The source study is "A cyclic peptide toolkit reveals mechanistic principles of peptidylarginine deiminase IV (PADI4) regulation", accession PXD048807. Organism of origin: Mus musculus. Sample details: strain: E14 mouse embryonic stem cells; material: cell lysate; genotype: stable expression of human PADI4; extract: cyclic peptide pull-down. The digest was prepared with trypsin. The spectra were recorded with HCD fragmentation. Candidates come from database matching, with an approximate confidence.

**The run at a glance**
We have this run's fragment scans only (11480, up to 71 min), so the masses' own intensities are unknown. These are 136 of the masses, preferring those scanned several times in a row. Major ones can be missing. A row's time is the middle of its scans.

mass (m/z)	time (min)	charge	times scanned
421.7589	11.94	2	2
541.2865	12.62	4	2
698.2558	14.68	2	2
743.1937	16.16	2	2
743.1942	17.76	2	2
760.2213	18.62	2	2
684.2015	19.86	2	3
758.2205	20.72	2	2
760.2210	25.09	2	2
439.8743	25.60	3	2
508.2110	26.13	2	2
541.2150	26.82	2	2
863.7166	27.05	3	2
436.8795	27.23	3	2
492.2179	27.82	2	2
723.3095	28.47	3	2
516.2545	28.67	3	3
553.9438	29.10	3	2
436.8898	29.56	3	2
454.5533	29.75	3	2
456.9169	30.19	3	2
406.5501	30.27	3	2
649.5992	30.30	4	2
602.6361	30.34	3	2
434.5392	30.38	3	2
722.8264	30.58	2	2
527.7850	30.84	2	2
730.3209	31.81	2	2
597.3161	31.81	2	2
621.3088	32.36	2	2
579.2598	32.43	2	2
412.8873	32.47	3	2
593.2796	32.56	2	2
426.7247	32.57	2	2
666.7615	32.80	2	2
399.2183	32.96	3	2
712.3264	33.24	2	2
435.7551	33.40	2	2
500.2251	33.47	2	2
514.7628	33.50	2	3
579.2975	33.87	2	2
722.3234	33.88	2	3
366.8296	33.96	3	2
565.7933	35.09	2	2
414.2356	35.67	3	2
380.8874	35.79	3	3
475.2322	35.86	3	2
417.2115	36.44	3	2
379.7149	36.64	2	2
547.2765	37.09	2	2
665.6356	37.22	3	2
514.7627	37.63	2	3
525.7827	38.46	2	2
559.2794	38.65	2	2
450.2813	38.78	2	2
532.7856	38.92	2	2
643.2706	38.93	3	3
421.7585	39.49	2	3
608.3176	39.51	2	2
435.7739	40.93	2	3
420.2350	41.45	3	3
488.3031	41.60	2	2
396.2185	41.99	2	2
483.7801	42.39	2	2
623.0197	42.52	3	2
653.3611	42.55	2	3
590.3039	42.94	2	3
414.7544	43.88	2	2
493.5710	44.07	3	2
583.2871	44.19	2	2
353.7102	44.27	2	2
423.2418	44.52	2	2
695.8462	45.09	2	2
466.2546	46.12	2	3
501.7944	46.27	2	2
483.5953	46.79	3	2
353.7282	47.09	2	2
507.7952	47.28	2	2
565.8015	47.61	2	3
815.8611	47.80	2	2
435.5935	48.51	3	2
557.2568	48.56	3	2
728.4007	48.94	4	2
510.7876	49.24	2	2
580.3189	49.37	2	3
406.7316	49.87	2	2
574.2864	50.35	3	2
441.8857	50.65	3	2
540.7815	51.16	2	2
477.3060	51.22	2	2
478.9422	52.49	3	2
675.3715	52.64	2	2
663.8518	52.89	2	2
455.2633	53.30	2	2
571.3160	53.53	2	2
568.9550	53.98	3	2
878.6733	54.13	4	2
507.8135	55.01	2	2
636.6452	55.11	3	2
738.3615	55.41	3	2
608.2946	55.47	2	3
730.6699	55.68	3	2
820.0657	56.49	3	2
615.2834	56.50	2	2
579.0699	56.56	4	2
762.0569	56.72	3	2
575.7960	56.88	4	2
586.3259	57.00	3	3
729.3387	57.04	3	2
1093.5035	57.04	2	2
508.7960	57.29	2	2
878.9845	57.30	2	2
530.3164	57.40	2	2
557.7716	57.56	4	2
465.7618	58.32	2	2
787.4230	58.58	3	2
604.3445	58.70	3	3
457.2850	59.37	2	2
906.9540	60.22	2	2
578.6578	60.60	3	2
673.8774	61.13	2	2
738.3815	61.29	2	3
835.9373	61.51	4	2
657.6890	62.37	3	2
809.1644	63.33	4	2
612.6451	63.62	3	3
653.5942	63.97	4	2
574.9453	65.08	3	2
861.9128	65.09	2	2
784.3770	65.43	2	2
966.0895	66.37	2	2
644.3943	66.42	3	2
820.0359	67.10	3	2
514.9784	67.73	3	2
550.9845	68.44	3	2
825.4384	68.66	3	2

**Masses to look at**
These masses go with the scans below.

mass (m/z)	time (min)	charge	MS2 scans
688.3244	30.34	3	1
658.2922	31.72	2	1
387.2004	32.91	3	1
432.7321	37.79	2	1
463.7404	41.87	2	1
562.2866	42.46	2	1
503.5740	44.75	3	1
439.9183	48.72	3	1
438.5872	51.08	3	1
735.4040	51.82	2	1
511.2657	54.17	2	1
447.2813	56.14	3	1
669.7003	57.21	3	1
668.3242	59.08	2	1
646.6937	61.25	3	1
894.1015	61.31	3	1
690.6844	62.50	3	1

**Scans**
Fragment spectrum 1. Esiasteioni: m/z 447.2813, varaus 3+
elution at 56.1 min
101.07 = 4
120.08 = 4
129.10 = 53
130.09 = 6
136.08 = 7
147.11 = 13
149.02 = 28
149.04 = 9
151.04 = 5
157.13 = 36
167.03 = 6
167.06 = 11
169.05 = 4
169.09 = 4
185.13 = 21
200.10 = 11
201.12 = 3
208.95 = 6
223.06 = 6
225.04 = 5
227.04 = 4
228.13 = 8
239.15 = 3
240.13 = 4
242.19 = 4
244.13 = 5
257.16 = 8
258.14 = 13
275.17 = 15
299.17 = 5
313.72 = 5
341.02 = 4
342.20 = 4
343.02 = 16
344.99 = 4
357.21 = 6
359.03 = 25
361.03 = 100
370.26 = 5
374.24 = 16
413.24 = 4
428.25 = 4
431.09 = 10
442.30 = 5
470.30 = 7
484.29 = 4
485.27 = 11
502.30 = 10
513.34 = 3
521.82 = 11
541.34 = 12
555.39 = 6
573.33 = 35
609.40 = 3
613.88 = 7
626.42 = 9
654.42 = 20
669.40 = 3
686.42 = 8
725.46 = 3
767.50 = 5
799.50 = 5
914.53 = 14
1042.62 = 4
Match: IAIKDLLAQVQK (almost certain, 99%)
Peak identities: 147.11 y1 | 275.17 y2 | 374.24 y3 | 502.30 y4 | 573.33 y5 | 686.42 y6 | 799.50 y7 | 914.53 y8 | 1042.62 y9 | 521.82 y9++ | 613.88 y11++ | 185.13 b2 | 541.34 b5 | 654.42 b6 | 767.50 b7 | 129.10 y1-H2O | 130.09 y1-NH3 | 257.16 y2-H2O | 258.14 y2-NH3 | 357.21 y3-NH3 | 484.29 y4-H2O | 485.27 y4-NH3 | 669.40 y6-NH3 | 157.13 a2 | 626.42 a6 | 299.17 int. AQV | 342.20 int. DLL | 413.24 int. DLLA | 428.25 int. AIKD | 470.30 int. IKDL | 101.07 Q immonium

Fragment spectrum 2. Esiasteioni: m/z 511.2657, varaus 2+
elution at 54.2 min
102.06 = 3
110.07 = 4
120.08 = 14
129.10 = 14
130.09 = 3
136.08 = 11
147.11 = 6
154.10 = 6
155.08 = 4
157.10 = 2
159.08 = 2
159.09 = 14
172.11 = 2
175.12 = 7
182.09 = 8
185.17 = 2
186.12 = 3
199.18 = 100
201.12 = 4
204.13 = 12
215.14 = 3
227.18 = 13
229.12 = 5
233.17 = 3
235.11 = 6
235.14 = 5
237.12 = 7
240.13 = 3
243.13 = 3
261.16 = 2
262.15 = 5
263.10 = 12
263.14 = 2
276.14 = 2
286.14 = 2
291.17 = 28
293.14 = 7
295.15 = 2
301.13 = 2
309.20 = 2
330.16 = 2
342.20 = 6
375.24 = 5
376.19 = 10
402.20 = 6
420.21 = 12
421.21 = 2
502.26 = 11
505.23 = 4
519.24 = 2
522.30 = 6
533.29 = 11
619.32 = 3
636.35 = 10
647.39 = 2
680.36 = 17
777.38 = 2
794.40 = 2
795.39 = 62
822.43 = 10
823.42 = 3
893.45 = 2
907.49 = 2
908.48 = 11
Match: QAWNFLSR (almost certain, 99%)
Peak identities: 175.12 y1 | 262.15 y2 | 375.24 y3 | 522.30 y4 | 636.35 y5 | 822.43 y6 | 619.32 y5-NH3 | 182.09 b2-H2O | 172.11 a2 | 502.26 prec-H2O++ | 120.08 F immonium | 159.09 W immonium
Probable co-eluting peptide: LIDFLESGK, charge 2, m/z 511.28; its peaks: 147.11 y1 | 204.13 y2 | 227.18 b2 | 291.17 y3 | 342.20 b3 | 420.21 y4 | 533.29 y5 | 680.36 y6 | 795.39 y7 | 908.48 y8

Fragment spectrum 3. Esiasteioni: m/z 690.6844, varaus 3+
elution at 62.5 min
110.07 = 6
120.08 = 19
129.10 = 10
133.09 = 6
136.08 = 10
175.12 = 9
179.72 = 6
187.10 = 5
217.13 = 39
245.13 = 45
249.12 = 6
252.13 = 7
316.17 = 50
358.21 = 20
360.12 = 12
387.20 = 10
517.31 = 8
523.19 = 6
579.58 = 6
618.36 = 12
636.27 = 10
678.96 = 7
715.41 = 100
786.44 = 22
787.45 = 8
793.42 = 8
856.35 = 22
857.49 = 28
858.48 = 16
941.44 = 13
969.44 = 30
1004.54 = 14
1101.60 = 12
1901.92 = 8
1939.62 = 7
Match: LPM(ox)DYYGIPFAAPTALASR (almost certain, 99%)
Peak identities: 175.12 y1 | 517.31 y5 | 618.36 y6 | 715.41 y7 | 358.21 y7++ | 786.44 y8 | 857.49 y9 | 1004.54 y10 | 1101.60 y11 | 636.27 b5 | 856.35 b7 | 969.44 b8 | 245.13 y2-NH3 | 316.17 y3-NH3 | 941.44 a8 | 360.12 int. PM(ox)D | 387.20 int. PFAA | 523.19 int. PM(ox)DY | 120.08 F immonium | 136.08 Y immonium

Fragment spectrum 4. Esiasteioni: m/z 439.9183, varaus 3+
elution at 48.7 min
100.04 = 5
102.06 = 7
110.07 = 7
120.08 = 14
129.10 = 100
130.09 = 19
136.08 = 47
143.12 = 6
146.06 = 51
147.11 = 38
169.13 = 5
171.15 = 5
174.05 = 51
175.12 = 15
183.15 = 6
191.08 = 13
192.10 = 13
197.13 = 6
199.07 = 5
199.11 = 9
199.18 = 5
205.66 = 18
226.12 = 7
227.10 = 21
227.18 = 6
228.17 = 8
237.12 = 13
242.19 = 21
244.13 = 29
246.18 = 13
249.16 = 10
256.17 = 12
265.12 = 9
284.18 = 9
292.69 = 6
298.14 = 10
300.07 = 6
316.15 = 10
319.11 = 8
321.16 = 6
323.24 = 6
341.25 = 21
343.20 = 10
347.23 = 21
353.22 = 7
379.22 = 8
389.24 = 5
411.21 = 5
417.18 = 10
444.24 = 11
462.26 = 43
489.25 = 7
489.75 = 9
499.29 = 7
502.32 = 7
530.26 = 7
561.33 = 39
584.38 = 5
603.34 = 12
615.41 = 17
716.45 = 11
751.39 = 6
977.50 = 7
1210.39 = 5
Match: LKVPEW(kyn)VDTVK (highly likely, 90%)
Peak identities: 147.11 y1 | 246.18 y2 | 347.23 y3 | 462.26 y4 | 561.33 y5 | 751.39 y6 | 977.50 y8 | 489.25 y8++ | 242.19 b2 | 341.25 b3 | 284.18 b5++ | 379.22 b6++ | 129.10 y1-H2O | 130.09 y1-NH3 | 228.17 y2-H2O | 444.24 y4-H2O | 530.26 y9-NH3++ | 323.24 b3-H2O | 298.14 int. VDT-H2O | 316.15 int. VDT | 417.18 int. PEW(kyn) | 102.06 E immonium

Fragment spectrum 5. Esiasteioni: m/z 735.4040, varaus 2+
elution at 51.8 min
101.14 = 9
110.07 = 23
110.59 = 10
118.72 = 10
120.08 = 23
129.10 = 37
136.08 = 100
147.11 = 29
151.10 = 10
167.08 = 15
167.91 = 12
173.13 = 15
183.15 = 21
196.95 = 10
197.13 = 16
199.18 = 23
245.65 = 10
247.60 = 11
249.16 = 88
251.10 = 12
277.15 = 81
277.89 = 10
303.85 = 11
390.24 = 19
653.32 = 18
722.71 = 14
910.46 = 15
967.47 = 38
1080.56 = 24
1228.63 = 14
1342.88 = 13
Match: YIILGSAVGGGYTAK (highly likely, 90%)
Peak identities: 147.11 y1 | 653.32 y7 | 910.46 y10 | 967.47 y11 | 1080.56 y12 | 277.15 b2 | 390.24 b3 | 129.10 y1-H2O | 249.16 a2 | 136.08 Y immonium

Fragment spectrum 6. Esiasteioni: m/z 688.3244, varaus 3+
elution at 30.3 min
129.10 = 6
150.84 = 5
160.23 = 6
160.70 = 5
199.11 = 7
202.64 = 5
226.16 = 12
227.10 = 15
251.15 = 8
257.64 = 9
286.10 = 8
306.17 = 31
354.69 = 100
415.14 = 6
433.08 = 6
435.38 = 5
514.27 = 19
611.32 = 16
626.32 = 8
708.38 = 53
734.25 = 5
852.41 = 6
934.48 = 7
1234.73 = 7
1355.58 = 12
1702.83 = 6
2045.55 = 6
Match: DSTEAPKPESSPEPPPGQGR (about even, 60%) or something else (about even, 40%)
Peak identities: 514.27 y5 | 257.64 y5++ | 611.32 y6 | 306.17 y6++ | 708.38 y7 | 354.69 y7++ | 934.48 y9 | 286.10 b3-H2O | 415.14 b4-H2O | 199.11 int. PE-CO | 226.16 int. PK | 227.10 int. PE | 626.32 int. PKPESS

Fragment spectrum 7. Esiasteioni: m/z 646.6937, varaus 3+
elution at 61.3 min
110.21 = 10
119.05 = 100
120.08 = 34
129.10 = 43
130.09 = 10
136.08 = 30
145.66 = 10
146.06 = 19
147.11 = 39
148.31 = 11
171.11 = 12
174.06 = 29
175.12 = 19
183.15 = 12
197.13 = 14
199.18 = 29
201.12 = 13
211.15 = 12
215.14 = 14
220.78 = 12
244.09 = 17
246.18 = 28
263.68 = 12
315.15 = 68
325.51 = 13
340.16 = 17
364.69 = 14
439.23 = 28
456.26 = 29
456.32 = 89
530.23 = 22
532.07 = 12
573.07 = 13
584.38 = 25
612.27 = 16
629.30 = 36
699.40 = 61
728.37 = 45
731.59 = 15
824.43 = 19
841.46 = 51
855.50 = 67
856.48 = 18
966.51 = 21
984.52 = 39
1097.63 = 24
Match: unidentified

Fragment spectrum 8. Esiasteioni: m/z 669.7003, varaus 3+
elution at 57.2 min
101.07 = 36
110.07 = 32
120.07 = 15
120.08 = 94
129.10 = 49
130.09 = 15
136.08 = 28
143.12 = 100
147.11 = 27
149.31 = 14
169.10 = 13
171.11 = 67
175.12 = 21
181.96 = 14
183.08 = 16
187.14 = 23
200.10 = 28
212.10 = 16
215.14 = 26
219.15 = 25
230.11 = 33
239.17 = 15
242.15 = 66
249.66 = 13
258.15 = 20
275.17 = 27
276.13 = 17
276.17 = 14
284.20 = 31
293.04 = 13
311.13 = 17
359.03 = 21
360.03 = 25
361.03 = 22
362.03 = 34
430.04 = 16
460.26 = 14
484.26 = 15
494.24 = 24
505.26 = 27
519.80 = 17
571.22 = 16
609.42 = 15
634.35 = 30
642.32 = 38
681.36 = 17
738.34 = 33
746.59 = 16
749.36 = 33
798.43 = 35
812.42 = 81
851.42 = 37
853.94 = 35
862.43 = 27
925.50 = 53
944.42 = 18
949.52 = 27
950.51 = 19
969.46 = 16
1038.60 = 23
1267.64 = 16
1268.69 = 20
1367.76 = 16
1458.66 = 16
Match: GLLQEAQTQLIGLHTEQK (almost certain, 99%)
Peak identities: 147.11 y1 | 275.17 y2 | 505.26 y4 | 642.32 y5 | 812.42 y7 | 925.50 y8 | 1038.60 y9 | 519.80 y9++ | 634.35 y11++ | 798.43 y14++ | 171.11 b2 | 284.20 b3 | 129.10 y1-H2O | 130.09 y1-NH3 | 258.15 y2-NH3 | 853.94 y15-NH3++ | 143.12 a2 | 101.07 Q immonium | 110.07 H immonium

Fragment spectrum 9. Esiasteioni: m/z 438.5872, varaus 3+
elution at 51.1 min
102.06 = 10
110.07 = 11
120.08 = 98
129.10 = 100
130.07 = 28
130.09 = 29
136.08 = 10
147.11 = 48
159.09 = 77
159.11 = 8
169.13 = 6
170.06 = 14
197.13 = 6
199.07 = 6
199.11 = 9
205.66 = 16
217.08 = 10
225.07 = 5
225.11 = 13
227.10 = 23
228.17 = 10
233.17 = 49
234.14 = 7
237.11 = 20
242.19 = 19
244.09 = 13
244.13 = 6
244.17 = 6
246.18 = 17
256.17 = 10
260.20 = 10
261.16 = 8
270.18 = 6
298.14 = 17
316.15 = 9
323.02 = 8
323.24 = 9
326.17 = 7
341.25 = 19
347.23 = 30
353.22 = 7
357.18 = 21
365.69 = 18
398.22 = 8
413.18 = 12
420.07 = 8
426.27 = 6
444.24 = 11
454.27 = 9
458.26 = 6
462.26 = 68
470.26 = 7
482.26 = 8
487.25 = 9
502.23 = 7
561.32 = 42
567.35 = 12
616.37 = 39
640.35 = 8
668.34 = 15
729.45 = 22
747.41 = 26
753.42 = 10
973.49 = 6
Against scan 4, the neutral mass is about 3.99 Da lighter. The peaks in common include scan 4's b2, b3, y1, y2, y3, y4 and y5. Shifted by that mass, divided by the ion's charge: that scan's y6 to 747.41, y8 to 973.49, y8++ to 487.25.
Match: LKVPEWVDTVK (almost certain, 99%)
Peak identities: 147.11 y1 | 246.18 y2 | 347.23 y3 | 462.26 y4 | 561.32 y5 | 747.41 y6 | 973.49 y8 | 487.25 y8++ | 242.19 b2 | 341.25 b3 | 567.35 b5 | 753.42 b6 | 129.10 y1-H2O | 130.09 y1-NH3 | 228.17 y2-H2O | 444.24 y4-H2O | 365.69 y6-NH3++ | 323.24 b3-H2O | 298.14 int. VDT-H2O | 316.15 int. VDT | 326.17 int. VPE | 413.18 int. PEW | 454.27 int. KVPE | 502.23 int. WVDT | 102.06 E immonium | 159.09 W immonium

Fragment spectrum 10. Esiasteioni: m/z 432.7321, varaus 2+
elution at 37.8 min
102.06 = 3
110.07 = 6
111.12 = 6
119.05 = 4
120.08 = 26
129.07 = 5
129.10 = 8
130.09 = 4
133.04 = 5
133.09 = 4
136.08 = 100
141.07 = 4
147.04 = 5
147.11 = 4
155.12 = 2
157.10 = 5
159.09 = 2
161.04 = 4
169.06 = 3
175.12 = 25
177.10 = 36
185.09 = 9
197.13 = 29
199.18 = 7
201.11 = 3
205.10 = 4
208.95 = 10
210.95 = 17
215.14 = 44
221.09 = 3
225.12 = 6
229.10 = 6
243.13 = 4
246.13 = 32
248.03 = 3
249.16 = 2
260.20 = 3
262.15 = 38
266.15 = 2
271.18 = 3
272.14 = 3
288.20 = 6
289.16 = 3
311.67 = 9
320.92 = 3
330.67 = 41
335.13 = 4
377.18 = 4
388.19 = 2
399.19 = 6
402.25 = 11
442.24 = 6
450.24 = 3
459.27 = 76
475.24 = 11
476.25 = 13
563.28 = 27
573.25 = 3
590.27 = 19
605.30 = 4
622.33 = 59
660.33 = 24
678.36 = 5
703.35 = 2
Match: ELYGNIR (almost certain, 99%)
Peak identities: 175.12 y1 | 288.20 y2 | 402.25 y3 | 459.27 y4 | 622.33 y5 | 311.67 y5++ | 243.13 b2 | 271.18 y2-NH3 | 442.24 y4-NH3 | 605.30 y5-NH3 | 225.12 b2-H2O | 388.19 b3-H2O | 102.06 a1 | 215.14 a2 | 221.09 int. YG | 335.13 int. YGN | 136.08 Y immonium

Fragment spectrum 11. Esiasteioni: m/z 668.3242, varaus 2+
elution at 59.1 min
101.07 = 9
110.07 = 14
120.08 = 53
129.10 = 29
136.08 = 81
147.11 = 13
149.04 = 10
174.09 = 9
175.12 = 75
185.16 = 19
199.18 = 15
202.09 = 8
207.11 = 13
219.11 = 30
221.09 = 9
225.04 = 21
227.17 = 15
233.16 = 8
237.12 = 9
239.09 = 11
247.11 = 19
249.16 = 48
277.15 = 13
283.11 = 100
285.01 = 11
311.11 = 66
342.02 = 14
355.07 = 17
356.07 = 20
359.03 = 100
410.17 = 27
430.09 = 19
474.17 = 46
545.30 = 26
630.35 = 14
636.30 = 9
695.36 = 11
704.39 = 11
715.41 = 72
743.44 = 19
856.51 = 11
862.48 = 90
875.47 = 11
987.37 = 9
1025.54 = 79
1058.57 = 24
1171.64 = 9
Match: M(ox)YYFGIAALDR (almost certain, 99%)
Peak identities: 175.12 y1 | 545.30 y5 | 715.41 y7 | 862.48 y8 | 1025.54 y9 | 311.11 b2 | 474.17 b3 | 247.11 b2-CH4SO | 410.17 b3-CH4SO | 283.11 a2 | 120.08 F immonium | 136.08 Y immonium

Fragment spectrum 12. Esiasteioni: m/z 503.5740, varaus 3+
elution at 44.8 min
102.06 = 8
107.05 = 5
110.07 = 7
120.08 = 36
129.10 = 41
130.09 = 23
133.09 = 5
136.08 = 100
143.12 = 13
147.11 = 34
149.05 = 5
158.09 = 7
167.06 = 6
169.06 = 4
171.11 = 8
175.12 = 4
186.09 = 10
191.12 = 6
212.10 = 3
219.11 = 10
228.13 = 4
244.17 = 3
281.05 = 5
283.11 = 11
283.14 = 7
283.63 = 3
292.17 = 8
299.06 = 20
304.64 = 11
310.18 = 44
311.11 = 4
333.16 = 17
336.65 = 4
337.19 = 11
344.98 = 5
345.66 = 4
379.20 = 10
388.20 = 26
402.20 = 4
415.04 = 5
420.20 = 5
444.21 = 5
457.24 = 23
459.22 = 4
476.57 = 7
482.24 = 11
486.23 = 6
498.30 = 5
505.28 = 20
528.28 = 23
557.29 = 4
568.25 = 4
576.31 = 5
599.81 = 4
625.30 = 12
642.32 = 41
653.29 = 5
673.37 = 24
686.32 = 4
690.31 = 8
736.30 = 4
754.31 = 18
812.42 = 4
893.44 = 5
Match: M(ox)YKEEGLNAFYK (almost certain, 99%)
Peak identities: 147.11 y1 | 310.18 y2 | 457.24 y3 | 528.28 y4 | 642.32 y5 | 812.42 y7 | 599.81 y10++ | 311.11 b2 | 568.25 b4 | 754.31 b6 | 129.10 y1-H2O | 130.09 y1-NH3 | 292.17 y2-H2O | 625.30 y5-NH3 | 690.31 b6-CH4SO | 736.30 b6-H2O | 283.11 a2 | 482.24 prec-CH4SO+++ | 143.12 int. GL-CO | 158.09 int. NA-CO | 171.11 int. GL | 186.09 int. NA | 191.12 int. AF-CO | 219.11 int. AF | 228.13 int. LN | 333.16 int. NAF | 444.21 int. KEEG | 102.06 E immonium | 120.08 F immonium | 136.08 Y immonium

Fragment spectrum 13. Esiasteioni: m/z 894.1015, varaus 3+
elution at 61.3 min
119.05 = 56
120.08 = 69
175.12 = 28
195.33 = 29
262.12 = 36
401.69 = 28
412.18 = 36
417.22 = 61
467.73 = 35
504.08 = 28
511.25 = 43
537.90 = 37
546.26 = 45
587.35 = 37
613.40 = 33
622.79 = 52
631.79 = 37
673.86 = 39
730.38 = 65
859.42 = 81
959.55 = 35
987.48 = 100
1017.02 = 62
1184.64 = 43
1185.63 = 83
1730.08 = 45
Match: PSVLGSM(ox)M(ox)VASTSAAASLQEALENAGR (about even, 60%) or something else (about even, 40%)
Peak identities: 175.12 y1 | 417.22 y4 | 546.26 y5 | 730.38 y7 | 859.42 y8 | 987.48 y9

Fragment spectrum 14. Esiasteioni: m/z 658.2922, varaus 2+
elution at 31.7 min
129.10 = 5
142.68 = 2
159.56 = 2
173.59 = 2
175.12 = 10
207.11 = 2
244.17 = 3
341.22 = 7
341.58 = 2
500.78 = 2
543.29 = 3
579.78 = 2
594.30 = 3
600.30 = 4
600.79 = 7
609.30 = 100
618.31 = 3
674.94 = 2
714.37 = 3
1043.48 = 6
Match: unknown

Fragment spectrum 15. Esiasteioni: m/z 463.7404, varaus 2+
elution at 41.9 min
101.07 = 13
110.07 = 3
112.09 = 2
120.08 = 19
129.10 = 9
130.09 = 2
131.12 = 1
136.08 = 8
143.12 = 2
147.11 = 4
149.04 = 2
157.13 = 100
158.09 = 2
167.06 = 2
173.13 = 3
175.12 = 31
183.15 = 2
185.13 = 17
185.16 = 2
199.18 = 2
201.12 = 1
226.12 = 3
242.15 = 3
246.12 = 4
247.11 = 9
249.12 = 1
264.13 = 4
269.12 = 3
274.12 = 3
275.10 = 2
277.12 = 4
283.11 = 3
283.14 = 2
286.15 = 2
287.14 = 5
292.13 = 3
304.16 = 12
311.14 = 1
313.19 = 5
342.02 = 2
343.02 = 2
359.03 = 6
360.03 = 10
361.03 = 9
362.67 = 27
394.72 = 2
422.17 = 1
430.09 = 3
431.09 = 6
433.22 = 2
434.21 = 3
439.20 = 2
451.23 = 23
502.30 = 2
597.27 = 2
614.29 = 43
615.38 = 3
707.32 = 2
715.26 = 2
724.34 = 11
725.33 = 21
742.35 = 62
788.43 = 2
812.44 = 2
Match: AIQYFER (almost certain, 99%)
Peak identities: 175.12 y1 | 304.16 y2 | 451.23 y3 | 614.29 y4 | 742.35 y5 | 185.13 b2 | 313.19 b3 | 158.09 y1-NH3 | 286.15 y2-H2O | 287.14 y2-NH3 | 433.22 y3-H2O | 434.21 y3-NH3 | 597.27 y4-NH3 | 724.34 y5-H2O | 725.33 y5-NH3 | 362.67 y5-H2O++ | 157.13 a2 | 242.15 int. IQ | 249.12 int. FE-CO | 264.13 int. QY-CO | 277.12 int. FE | 283.14 int. YF-CO | 292.13 int. QY | 311.14 int. YF | 439.20 int. QYF | 101.07 Q immonium | 112.09 R-NH3 immonium | 120.08 F immonium | 136.08 Y immonium

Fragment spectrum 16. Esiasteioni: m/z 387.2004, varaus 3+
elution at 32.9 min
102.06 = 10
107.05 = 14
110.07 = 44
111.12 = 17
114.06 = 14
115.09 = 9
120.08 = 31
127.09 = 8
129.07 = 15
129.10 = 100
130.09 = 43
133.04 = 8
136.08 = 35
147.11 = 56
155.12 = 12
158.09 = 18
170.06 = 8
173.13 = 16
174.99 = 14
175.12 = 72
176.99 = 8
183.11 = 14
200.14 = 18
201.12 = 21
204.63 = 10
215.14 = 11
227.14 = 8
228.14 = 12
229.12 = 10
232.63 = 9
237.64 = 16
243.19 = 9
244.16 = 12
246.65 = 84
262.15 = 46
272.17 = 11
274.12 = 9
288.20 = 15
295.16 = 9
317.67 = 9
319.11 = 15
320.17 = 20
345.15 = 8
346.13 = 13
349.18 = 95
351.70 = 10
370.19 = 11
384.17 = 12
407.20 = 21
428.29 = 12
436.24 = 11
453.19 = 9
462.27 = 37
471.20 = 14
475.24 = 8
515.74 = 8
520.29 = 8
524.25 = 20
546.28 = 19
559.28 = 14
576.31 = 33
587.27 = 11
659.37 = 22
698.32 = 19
Match: M(ox)VHSINLSSR (almost certain, 99%)
Peak identities: 175.12 y1 | 262.15 y2 | 349.18 y3 | 462.27 y4 | 576.31 y5 | 384.17 b3 | 471.20 b4 | 698.32 b6 | 158.09 y1-NH3 | 559.28 y5-NH3 | 183.11 b2-CH4SO | 320.17 b3-CH4SO | 407.20 b4-CH4SO | 453.19 b4-H2O | 520.29 b5-CH4SO | 110.07 H immonium

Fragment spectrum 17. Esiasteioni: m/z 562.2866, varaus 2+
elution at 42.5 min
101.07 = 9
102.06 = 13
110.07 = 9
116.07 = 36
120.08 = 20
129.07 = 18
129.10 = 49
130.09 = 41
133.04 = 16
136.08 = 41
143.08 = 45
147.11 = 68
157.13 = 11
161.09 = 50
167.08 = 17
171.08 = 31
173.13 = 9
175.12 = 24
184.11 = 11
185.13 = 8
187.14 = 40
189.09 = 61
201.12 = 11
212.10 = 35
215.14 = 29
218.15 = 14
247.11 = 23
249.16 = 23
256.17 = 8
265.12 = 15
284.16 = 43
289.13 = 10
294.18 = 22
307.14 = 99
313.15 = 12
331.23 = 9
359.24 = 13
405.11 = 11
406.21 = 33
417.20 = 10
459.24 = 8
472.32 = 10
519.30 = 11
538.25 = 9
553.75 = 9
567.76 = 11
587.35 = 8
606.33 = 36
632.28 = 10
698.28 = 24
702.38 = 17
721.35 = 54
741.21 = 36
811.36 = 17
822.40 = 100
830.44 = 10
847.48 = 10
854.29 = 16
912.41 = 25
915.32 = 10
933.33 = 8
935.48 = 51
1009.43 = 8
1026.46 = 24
Match: STLTDSLVC(cam)K (almost certain, 99%)
Peak identities: 147.11 y1 | 307.14 y2 | 406.21 y3 | 519.30 y4 | 606.33 y5 | 721.35 y6 | 822.40 y7 | 935.48 y8 | 189.09 b2 | 129.10 y1-H2O | 130.09 y1-NH3 | 289.13 y2-H2O | 459.24 y8-H2O++ | 171.08 b2-H2O | 284.16 b3-H2O | 161.09 a2 | 173.13 int. SL-CO | 187.14 int. TL-CO | 201.12 int. SL | 215.14 int. TL | 417.20 int. LTDS | 133.04 C(cam) immonium

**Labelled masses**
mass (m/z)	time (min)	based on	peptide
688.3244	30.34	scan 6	DSTEAPKPESSPEPPPGQGR (uncertain)
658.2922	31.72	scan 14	no label
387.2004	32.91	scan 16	M(ox)VHSINLSSR
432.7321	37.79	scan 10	ELYGNIR
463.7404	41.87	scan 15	AIQYFER
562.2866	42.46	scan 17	STLTDSLVC(cam)K
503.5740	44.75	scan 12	M(ox)YKEEGLNAFYK
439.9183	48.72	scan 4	LKVPEW(kyn)VDTVK
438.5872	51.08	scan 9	LKVPEWVDTVK
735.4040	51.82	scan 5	YIILGSAVGGGYTAK
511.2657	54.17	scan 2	QAWNFLSR
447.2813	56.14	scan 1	IAIKDLLAQVQK
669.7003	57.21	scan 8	GLLQEAQTQLIGLHTEQK
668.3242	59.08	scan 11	M(ox)YYFGIAALDR
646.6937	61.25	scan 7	no label
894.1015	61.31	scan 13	PSVLGSM(ox)M(ox)VASTSAAASLQEALENAGR (uncertain)
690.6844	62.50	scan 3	LPM(ox)DYYGIPFAAPTALASR